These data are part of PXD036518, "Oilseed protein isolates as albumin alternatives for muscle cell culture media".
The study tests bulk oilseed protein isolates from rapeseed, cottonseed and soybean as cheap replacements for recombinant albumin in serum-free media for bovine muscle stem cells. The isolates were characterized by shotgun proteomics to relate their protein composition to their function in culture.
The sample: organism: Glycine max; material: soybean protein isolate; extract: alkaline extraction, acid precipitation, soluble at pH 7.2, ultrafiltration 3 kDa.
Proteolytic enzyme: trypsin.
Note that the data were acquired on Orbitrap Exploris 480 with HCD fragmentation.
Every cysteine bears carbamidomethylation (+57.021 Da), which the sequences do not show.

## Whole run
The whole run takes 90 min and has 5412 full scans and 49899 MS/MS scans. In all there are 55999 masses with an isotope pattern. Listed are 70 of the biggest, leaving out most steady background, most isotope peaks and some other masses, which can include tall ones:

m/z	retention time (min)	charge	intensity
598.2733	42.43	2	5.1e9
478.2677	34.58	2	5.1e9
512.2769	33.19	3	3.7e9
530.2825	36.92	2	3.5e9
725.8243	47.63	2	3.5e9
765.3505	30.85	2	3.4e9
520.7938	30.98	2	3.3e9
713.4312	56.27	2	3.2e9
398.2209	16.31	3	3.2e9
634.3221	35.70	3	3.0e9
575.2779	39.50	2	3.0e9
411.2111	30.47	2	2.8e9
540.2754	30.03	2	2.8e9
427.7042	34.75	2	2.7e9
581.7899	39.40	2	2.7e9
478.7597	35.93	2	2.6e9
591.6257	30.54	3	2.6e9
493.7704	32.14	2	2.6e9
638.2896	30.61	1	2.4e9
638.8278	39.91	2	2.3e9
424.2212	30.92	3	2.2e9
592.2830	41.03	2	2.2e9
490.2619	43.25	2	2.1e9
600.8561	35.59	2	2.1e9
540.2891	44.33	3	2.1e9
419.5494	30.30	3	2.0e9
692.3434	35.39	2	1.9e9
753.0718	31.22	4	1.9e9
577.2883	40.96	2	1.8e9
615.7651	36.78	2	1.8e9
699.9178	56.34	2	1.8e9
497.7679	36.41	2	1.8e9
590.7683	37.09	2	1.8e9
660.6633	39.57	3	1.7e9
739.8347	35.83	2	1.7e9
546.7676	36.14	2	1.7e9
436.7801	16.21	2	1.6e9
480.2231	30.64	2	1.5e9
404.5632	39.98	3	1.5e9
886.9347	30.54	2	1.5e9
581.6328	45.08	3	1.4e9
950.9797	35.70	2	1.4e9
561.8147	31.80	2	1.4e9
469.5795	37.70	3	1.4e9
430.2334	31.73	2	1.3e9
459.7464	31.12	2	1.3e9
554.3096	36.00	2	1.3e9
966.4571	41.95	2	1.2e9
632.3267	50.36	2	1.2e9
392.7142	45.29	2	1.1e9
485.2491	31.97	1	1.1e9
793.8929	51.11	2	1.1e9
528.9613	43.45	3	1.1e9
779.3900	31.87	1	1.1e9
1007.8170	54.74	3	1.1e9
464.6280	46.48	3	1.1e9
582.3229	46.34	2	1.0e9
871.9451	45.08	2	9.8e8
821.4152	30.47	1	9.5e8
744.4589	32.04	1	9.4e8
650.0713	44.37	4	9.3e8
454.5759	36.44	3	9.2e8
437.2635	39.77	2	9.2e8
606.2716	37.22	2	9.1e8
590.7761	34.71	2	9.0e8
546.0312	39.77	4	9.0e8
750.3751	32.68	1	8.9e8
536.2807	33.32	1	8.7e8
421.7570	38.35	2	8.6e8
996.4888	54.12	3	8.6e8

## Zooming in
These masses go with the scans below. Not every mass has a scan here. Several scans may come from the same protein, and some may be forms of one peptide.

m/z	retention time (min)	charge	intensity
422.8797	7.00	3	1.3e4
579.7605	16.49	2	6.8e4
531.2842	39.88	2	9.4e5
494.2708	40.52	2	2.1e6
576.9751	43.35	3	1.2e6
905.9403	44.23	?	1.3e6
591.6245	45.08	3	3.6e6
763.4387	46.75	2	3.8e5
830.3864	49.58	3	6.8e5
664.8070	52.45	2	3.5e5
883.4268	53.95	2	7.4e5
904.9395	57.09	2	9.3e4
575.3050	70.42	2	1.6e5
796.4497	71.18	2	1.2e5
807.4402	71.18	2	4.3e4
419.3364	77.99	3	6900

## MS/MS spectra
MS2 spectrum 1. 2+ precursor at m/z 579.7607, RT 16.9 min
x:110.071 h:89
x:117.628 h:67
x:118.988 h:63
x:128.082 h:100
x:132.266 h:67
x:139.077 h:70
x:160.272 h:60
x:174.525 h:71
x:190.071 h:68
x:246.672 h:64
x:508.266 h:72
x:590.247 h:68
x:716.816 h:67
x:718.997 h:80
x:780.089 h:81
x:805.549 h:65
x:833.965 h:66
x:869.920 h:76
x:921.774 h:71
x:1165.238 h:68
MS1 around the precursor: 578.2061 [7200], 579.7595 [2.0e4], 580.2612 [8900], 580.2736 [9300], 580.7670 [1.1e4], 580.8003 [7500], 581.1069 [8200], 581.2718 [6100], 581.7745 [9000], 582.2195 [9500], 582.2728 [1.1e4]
Putative IDs: not identified

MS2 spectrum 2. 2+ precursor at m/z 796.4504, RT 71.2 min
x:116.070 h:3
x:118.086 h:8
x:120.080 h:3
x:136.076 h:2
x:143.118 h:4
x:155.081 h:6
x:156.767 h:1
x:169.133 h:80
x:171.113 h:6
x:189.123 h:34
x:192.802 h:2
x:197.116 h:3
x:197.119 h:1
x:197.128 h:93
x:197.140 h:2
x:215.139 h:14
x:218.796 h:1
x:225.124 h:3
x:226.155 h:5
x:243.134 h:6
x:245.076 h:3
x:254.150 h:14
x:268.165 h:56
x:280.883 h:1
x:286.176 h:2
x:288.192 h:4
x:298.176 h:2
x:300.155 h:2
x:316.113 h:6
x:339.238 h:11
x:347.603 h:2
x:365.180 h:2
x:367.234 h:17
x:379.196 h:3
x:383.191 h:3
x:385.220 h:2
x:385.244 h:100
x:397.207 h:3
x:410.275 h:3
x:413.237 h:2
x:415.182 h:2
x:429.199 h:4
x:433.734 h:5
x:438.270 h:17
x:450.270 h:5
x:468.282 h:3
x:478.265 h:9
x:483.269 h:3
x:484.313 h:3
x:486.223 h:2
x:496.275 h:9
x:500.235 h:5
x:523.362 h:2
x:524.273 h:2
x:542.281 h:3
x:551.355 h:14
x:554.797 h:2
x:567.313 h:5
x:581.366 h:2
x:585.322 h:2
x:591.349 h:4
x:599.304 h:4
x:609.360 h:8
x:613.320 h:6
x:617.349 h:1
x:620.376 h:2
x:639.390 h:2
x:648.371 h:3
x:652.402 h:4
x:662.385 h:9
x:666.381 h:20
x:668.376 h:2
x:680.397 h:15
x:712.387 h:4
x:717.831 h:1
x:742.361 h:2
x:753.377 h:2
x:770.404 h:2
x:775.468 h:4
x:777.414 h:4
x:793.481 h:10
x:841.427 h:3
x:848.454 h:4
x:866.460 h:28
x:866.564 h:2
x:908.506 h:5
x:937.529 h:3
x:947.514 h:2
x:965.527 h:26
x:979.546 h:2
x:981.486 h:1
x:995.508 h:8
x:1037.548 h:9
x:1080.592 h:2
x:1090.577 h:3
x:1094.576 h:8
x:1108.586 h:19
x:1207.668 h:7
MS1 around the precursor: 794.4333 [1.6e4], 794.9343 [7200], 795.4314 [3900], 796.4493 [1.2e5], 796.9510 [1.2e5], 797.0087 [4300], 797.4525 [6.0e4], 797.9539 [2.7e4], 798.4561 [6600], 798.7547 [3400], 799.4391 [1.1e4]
Putative IDs: {"ELPGVIALDEAVPVAV": "50%", "ELPGVLALDEAVPVAV": "50%"}
Mass alone cannot separate the I and L versions.
Protein: Phosphoglycerate kinase (LOC100795933, I1KTX8)
Peak labels (first sequence): y4 = 385.244, int. LPG = 268.165, y2 = 189.123, y10-H2O = 965.527, y7-H2O = 666.381, b11 = 1108.586, y4-H2O = 367.234, int. PGVIA = 438.270, b7 = 680.397, int. PGVIAL = 551.355, a2 = 215.139, int. PGV = 254.150, b8 = 793.481, b7-H2O = 662.385, b5 = 496.275, b10 = 1037.548, b5-H2O = 478.265, y1 = 118.086, b6 = 609.360, int. DEA = 316.113, y2-H2O = 171.113, b2 = 243.134, b9 = 908.506, b8-H2O = 775.468, a7 = 652.402, y3 = 288.192, b6-H2O = 591.349, int. ALDE = 429.199, b4 = 397.207, b4-H2O = 379.196, b2-H2O = 225.124, b11-H2O = 1090.577, a5 = 468.282, y5 = 484.313, int. ALD = 300.155, int. IALD = 413.237, int. DEAV = 415.182, a11 = 1080.592, a6 = 581.366

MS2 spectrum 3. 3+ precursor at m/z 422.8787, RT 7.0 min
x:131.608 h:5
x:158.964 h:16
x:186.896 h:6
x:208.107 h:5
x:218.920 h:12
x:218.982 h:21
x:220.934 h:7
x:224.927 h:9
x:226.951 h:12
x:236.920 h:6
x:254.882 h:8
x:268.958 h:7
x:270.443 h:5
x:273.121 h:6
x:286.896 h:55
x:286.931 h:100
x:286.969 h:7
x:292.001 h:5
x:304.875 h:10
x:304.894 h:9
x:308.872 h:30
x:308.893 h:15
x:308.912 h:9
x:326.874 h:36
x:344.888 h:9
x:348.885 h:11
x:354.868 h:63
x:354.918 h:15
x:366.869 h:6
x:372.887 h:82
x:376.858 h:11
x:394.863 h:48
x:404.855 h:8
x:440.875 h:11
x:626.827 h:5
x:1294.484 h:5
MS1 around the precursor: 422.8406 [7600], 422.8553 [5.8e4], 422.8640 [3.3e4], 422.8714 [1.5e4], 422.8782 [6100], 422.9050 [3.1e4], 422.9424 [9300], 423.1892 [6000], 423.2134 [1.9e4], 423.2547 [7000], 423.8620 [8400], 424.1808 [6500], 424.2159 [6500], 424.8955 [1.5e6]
Putative IDs: none found

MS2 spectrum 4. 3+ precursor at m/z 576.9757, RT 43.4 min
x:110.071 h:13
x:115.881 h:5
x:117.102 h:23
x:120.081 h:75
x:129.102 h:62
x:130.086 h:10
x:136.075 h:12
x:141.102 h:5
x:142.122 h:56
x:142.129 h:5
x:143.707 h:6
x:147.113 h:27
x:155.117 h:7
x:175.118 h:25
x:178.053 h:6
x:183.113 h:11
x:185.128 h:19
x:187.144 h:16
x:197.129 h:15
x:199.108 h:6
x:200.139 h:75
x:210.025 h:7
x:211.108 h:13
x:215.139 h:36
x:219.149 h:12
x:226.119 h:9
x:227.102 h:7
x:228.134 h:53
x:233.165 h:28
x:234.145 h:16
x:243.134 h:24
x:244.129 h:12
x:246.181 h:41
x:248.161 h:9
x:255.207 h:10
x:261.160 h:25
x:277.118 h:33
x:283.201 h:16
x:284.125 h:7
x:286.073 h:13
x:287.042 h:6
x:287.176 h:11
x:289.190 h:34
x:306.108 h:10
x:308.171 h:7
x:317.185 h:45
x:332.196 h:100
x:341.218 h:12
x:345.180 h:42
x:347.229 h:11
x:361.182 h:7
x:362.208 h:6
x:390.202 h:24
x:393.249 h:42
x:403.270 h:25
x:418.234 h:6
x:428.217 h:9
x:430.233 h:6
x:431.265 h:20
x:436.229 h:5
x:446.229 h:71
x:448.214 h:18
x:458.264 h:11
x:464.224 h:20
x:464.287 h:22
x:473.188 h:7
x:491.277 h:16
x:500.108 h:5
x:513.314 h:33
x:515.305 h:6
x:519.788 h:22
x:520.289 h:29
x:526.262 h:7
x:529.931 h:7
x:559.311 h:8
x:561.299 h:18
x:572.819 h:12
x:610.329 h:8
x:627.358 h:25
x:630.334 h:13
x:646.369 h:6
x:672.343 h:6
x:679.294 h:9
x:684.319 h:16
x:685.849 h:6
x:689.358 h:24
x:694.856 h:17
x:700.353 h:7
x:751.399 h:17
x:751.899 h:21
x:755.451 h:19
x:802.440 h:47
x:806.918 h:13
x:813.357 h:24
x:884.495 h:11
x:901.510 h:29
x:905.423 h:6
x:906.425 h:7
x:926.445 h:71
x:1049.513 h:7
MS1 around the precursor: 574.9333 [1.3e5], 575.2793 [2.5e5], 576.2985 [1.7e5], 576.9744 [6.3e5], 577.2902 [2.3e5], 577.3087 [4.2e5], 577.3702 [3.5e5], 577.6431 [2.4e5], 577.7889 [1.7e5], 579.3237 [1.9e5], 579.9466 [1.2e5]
Putative IDs: {"VQIEDDKVLQISGER": "99%"}
Protein: 18.5 kDa class I heat shock protein (HSP18.5-C, P05478)
Peak labels: a2 = 200.139, b2 = 228.134, y7 = 802.440, y6(2+) = 345.180, y8 = 901.510, y1 = 175.118, y6 = 689.358, y13(2+)+i = 751.899, y4 = 448.214, y5 = 561.299, y12(2+) = 694.856, y13(2+) = 751.399, b2-NH3 = 211.108, y14-NH3(2+) = 806.918, y11(2+) = 630.334, b3 = 341.218, y10(2+) = 572.819, int. IEDD = 473.188, y3 = 361.182, y9(2+) = 515.305, y12-H2O(2+) = 685.849
Apparently also in the isolation window: NILEASYDTK, 2+, precursor 577.29. Ions: y1 = 147.113, y2 = 248.161, y6 = 684.319, y7 = 813.357, b8 = 906.425, y8 = 926.445

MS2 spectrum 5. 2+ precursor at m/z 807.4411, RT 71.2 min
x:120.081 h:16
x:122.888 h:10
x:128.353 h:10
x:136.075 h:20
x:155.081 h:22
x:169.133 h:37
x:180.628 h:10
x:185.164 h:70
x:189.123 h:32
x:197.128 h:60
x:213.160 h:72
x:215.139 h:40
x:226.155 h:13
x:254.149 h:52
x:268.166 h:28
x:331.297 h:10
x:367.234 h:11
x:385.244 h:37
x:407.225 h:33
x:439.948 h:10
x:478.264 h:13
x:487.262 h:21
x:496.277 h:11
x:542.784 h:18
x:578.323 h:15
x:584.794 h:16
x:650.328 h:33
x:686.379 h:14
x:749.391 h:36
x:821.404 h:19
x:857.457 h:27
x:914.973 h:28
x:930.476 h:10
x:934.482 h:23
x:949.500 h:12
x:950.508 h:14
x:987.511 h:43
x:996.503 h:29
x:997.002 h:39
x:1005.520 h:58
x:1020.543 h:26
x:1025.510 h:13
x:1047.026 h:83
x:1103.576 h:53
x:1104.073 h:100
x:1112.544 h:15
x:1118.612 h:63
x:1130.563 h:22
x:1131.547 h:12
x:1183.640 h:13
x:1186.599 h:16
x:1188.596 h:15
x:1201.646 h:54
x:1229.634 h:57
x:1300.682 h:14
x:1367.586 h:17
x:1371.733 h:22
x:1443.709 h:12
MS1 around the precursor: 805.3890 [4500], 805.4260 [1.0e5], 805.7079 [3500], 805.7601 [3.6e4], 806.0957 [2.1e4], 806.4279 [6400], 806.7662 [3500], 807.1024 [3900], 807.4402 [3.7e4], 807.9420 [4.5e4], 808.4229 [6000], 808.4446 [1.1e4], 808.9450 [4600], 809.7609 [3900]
Putative IDs: {"ELPGVIALDEAVPVAV with a sodium ion in place of a proton (+21.982 Da); the site is not settled": "90%"}
Protein: Phosphoglycerate kinase (LOC100795933, I1KTX8)
Peak labels: y11 = 1118.612, y10 = 1005.520, b12 = 1229.634, a12 = 1201.646, int. PGV = 254.149, y10-H2O = 987.511, a2 = 215.139, y4 = 385.244, y2 = 189.123, int. LPG = 268.166, y9 = 934.482, y14 = 1371.733, b11 = 1130.563, y8 = 821.404, b11-H2O = 1112.544, b5-H2O = 478.264, y4-H2O = 367.234, b5 = 496.277, b9 = 930.476

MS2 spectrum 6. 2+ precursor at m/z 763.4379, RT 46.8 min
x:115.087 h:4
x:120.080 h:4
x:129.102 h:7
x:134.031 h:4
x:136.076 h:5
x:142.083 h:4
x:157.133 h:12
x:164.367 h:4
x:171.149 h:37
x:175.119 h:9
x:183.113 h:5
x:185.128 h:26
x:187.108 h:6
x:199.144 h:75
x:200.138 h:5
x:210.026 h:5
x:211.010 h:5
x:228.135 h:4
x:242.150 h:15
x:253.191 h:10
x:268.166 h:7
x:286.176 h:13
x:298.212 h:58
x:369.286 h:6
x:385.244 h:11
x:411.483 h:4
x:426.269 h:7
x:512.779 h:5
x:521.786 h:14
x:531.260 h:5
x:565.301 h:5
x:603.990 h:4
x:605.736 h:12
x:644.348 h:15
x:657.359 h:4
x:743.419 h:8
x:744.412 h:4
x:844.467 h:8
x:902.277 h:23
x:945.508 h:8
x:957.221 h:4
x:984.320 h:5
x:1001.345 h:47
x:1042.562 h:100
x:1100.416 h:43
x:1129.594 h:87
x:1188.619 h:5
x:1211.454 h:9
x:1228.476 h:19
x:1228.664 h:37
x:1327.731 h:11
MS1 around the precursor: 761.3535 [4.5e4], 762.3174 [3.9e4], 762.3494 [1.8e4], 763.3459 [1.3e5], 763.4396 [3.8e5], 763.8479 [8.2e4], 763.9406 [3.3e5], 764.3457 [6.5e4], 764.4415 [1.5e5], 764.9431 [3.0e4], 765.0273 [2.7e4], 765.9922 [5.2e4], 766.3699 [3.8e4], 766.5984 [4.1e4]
Putative IDs: {"VVVVSPTTVINQNR": "75%", "something else": "25%"}
Peak labels: y9 = 1042.562, y10 = 1129.594, b2 = 199.144, b3 = 298.212, a2 = 171.149, y11 = 1228.664, y5 = 644.348, y9(2+) = 521.786, int. VVS = 286.176, y12 = 1327.731, int. VVVS = 385.244, y1 = 175.119, y7 = 844.467, y6 = 743.419, y8 = 945.508, int. VVS-H2O = 268.166, int. VS = 187.108, y9-H2O(2+) = 512.779, y4 = 531.260, int. IN-CO = 200.138, y10(2+) = 565.301, int. IN = 228.135

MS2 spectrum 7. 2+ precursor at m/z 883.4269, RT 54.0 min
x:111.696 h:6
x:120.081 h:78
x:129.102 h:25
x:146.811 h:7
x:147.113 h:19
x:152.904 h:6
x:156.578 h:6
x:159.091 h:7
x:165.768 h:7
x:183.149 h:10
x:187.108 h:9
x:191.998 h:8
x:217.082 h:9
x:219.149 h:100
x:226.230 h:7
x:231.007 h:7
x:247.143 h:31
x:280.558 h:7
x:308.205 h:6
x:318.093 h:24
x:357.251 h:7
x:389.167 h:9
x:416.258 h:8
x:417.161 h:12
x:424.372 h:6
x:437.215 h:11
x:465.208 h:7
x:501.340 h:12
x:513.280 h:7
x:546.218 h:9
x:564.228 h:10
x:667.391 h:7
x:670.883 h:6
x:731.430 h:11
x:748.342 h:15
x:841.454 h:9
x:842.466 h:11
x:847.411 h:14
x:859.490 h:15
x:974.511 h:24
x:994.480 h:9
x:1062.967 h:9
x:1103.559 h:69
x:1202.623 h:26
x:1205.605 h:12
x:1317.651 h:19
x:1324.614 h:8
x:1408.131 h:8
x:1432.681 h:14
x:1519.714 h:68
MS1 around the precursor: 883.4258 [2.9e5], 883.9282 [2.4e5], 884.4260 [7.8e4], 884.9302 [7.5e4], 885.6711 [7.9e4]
Putative IDs: {"FVSDDVEDQTEQLLK": "99%"}
Protein: Uncharacterized protein (LOC100500302, I1M6R4)
Peak labels: a2 = 219.149, imm. F = 120.081, y9 = 1103.559, y13 = 1519.714, b2 = 247.143, y10 = 1202.623, y1-H2O = 129.102, int. SDD = 318.093, y8 = 974.511, y1 = 147.113, y11 = 1317.651, y7 = 859.490, y12 = 1432.681, int. VSDD = 417.161, y4 = 501.340, y6 = 731.430, y7-NH3 = 842.466, b5 = 564.228, int. VS = 187.108, b5-H2O = 546.218

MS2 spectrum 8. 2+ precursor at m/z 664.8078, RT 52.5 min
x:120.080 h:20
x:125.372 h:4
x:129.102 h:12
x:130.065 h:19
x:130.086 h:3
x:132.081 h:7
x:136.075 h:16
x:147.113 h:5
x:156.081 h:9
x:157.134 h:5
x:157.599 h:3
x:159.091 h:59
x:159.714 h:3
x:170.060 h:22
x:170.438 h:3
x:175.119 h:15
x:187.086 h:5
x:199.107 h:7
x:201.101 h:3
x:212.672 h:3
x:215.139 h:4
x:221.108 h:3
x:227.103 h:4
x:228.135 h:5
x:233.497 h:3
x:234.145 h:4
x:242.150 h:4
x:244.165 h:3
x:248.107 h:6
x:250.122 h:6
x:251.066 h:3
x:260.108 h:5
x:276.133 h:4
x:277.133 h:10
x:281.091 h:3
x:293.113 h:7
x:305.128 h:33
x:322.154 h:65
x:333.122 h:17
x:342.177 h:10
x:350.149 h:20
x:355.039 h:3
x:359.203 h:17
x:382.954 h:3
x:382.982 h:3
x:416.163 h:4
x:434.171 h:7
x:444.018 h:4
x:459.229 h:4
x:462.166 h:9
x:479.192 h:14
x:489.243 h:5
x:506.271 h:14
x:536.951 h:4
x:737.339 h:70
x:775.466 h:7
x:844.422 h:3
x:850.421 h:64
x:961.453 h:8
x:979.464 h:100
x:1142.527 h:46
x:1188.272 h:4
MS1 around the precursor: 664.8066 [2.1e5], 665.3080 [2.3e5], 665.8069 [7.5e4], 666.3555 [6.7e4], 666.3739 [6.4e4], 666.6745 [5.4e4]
Putative IDs: {"WYEIACFPSR": "99%"}
Protein: Lipocalin/cytosolic fatty-acid binding domain-containing protein (LOC100306133, C6SY43)
Peak labels: y8 = 979.464, y6 = 737.339, a2 = 322.154, y7 = 850.421, imm. W = 159.091, y9 = 1142.527, imm. F = 120.080, b2 = 350.149, y3 = 359.203, imm. Y = 136.075, y1 = 175.119, b3 = 479.192, y4 = 506.271, y3-NH3 = 342.177, y8-H2O = 961.453, int. YE = 293.113, y4-NH3 = 489.243

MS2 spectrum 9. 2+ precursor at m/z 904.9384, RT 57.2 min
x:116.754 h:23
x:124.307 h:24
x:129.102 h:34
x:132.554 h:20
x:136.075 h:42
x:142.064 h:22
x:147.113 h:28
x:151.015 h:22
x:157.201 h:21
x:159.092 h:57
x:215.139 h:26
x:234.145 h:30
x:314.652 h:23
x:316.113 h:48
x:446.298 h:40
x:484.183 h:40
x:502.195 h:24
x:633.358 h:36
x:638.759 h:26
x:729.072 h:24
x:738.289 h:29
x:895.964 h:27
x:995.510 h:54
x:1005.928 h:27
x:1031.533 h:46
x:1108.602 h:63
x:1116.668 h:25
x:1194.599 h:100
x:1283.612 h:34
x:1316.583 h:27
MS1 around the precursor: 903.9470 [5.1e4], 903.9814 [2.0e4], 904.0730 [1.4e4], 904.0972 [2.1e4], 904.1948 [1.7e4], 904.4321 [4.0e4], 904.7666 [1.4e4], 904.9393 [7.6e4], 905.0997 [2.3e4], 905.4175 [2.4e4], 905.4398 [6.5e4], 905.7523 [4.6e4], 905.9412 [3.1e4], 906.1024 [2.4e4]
Putative IDs: {"EGEWLYADNDGILVSK": "90%"}
Protein: 4-hydroxy-4-methyl-2-oxoglutarate aldolase (LOC100500019, I1ME62)
Peak labels: y11 = 1194.599, imm. W = 159.092, b3 = 316.113, y10 = 1031.533, imm. Y = 136.075, b4-H2O = 484.183, y4 = 446.298, y1-H2O = 129.102, y2 = 234.145, y1 = 147.113, b4 = 502.195

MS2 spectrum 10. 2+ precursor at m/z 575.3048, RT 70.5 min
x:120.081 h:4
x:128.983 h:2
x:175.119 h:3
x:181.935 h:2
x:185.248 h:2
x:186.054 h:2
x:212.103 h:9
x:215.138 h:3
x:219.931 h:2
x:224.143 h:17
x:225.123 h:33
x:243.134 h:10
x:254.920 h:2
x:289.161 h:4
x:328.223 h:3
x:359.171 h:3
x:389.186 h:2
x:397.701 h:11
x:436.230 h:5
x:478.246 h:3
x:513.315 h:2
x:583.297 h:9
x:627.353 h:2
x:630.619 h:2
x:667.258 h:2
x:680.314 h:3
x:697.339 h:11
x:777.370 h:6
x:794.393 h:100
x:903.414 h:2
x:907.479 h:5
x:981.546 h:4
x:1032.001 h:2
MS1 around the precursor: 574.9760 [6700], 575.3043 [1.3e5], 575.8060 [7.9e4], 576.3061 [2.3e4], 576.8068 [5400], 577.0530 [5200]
Putative IDs: {"[Acetyl]-SLIPNFFGGR": "99%"}
Protein: 18.5 kDa class I heat shock protein (HSP18.5-C, P05478)
Peak labels: y7 = 794.393, b2-H2O = 225.123, y6 = 697.339, y7(2+) = 397.701, b2 = 243.134, y5 = 583.297, int. PN = 212.103, y7-NH3 = 777.370, y8 = 907.479, y4 = 436.230, y3 = 289.161, imm. F = 120.081, y6-NH3 = 680.314, a3 = 328.223, int. PNF = 359.171, y1 = 175.119, a2 = 215.138, y7-NH3(2+) = 389.186

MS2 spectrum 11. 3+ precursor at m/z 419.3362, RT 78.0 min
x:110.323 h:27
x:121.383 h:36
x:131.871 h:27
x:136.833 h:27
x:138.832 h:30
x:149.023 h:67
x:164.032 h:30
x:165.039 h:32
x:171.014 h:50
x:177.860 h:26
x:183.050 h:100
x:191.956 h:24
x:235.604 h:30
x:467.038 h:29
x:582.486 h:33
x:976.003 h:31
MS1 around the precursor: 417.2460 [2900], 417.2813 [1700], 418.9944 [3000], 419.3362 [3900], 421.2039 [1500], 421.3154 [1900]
Putative IDs: unknown

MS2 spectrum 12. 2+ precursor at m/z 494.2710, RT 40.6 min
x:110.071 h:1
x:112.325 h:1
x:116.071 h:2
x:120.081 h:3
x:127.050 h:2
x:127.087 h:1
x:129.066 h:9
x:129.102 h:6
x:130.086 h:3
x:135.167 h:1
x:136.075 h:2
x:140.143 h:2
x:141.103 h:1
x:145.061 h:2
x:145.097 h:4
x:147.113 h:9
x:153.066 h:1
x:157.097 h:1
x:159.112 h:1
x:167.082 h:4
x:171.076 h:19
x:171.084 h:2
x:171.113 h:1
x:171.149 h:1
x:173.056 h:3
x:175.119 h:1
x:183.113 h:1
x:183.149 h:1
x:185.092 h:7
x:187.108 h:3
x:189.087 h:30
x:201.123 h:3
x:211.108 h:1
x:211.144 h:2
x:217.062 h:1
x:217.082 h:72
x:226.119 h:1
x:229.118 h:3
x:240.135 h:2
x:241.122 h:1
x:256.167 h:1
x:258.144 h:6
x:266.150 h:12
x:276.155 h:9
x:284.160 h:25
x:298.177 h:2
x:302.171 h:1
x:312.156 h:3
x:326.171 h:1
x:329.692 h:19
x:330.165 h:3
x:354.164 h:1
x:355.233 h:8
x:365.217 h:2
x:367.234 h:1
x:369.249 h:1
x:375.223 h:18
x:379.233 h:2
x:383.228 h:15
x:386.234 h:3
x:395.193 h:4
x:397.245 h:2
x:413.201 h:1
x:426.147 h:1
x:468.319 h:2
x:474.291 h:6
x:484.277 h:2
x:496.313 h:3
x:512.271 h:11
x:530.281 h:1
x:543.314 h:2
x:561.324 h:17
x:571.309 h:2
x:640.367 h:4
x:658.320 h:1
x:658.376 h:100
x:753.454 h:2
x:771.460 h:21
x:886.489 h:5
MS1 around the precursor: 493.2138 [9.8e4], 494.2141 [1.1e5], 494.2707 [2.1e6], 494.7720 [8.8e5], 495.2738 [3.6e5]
Putative IDs: {"TDLPSVVEK": "99%"}
Protein: Alcohol dehydrogenase 1 (LOC100801918, A0A0R0JL19)
Peak labels: y6 = 658.376, b2 = 217.082, a2 = 189.087, int. PSV = 284.160, y7 = 771.460, y6(2+) = 329.692, y3 = 375.223, y5 = 561.324, int. PSVV = 383.228, int. PSV-H2O = 266.150, int. PSVVE = 512.271, y1 = 147.113, y2 = 276.155, int. PS = 185.092, y1-H2O = 129.102, y4 = 474.291, y2-H2O = 258.144, y8 = 886.489, y6-H2O = 640.367, int. PS-H2O = 167.082, y1-NH3 = 130.086, b3 = 330.165, y7(2+) = 386.234, b3-H2O = 312.156, int. DL = 229.118, int. SV = 187.108, int. DL-CO = 201.123, int. LP = 211.144, y7-H2O = 753.454, int. LPSV = 397.245, int. LPS = 298.177, y5-H2O = 543.314, int. DLPS = 413.201, a3 = 302.171, int. LP-CO = 183.149, int. SV-CO = 159.112, int. DLP = 326.171, int. PS-CO = 157.097

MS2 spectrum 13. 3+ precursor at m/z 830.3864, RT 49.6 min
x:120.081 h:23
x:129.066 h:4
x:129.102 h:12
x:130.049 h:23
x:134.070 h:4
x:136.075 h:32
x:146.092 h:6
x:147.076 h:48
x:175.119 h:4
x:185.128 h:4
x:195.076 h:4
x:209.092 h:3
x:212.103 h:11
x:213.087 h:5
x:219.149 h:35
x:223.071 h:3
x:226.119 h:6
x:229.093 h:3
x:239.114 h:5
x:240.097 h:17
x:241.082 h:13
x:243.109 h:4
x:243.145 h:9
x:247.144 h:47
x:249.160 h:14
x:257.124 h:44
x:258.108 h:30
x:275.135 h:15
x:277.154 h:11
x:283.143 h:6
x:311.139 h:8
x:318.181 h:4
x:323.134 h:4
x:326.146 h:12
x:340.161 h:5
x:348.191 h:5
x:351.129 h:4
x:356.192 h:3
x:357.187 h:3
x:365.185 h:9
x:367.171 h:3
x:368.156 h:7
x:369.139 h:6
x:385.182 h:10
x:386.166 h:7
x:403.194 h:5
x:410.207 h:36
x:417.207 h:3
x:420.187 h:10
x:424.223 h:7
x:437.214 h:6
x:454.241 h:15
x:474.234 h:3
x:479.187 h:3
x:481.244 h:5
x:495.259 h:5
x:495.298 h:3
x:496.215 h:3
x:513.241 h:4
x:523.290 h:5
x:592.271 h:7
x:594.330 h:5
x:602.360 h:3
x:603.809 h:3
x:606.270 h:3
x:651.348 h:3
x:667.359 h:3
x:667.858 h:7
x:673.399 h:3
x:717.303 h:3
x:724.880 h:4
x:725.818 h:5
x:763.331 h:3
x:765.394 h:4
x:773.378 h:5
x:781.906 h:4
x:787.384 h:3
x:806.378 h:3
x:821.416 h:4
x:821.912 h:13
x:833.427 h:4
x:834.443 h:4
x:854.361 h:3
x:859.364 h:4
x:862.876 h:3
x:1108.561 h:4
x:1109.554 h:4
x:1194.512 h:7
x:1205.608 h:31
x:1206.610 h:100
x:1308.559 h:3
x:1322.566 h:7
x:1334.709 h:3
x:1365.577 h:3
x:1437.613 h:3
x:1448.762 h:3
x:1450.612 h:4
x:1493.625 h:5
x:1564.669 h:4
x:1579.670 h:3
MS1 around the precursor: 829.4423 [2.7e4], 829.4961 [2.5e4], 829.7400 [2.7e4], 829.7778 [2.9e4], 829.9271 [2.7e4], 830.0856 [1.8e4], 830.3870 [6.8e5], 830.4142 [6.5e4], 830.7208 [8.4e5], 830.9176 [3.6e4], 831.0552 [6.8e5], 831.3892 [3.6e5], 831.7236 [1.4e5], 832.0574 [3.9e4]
Putative IDs: unidentified

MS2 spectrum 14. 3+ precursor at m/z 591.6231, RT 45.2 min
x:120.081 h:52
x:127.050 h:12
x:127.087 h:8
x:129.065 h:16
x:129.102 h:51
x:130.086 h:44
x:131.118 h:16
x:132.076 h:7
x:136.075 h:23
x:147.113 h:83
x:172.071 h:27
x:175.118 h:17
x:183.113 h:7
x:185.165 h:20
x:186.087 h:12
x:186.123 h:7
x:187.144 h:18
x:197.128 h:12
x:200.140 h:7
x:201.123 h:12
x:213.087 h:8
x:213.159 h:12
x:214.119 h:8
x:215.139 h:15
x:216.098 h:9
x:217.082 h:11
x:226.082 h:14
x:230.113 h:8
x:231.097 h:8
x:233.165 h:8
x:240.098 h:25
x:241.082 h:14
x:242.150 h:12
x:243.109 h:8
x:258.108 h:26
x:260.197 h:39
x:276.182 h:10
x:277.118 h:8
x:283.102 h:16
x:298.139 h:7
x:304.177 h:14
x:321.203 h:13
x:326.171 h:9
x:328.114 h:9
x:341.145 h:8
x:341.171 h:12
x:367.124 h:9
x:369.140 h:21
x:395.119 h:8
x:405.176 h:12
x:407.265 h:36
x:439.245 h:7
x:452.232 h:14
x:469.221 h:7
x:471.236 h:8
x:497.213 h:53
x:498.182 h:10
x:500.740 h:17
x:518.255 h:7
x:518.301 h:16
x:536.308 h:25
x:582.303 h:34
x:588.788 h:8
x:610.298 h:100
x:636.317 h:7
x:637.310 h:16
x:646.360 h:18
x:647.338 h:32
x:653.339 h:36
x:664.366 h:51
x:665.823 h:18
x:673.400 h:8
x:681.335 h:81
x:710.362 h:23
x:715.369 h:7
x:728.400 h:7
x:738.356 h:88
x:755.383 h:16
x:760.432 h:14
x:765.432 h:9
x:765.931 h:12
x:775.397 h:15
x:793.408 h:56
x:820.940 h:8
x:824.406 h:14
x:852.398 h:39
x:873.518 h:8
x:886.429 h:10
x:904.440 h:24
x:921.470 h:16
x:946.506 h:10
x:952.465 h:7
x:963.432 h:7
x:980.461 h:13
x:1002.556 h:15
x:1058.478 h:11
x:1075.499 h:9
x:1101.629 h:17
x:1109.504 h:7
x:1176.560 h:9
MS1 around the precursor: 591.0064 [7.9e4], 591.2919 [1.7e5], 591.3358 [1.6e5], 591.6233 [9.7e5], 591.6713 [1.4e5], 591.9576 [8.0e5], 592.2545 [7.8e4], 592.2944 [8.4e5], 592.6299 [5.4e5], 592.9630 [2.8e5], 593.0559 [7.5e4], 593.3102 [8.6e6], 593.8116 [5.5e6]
Putative IDs: unidentified

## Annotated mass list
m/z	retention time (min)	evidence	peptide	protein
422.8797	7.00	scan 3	no label	-
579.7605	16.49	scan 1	no label	-
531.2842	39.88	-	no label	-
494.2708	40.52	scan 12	TDLPSVVEK	Alcohol dehydrogenase 1 (A0A0R0JL19)
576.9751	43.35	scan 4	VQIEDDKVLQISGER	HSP18.5-C
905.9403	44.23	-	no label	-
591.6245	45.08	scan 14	no label	-
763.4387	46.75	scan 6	VVVVSPTTVINQNR (uncertain)	-
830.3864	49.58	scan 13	no label	-
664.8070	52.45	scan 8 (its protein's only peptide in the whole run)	WYEIACFPSR	Lipocalin/cytosolic fatty-acid binding domain-containing protein (C6SY43) (rests on one peptide)
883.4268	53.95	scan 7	FVSDDVEDQTEQLLK	Uncharacterized protein (I1M6R4)
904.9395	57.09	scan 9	EGEWLYADNDGILVSK	4-hydroxy-4-methyl-2-oxoglutarate aldolase (I1ME62)
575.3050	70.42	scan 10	[Acetyl]-SLIPNFFGGR	HSP18.5-C
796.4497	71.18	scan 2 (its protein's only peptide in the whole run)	ELPGVIALDEAVPVAV (I or L uncertain)	Phosphoglycerate kinase (I1KTX8) (rests on one peptide)
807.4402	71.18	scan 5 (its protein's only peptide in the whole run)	ELPGVIALDEAVPVAV and a sodium ion in place of a proton (+21.982 Da), position not fixed by the fragments	Phosphoglycerate kinase (I1KTX8) (rests on one peptide)
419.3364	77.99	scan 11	no label	-

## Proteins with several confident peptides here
- Scans 4 and 10: 2 peptides of 18.5 kDa class I heat shock protein (HSP18.5-C, P05478). These scans cover residues 2-11 and 81-95 of its 161 residues.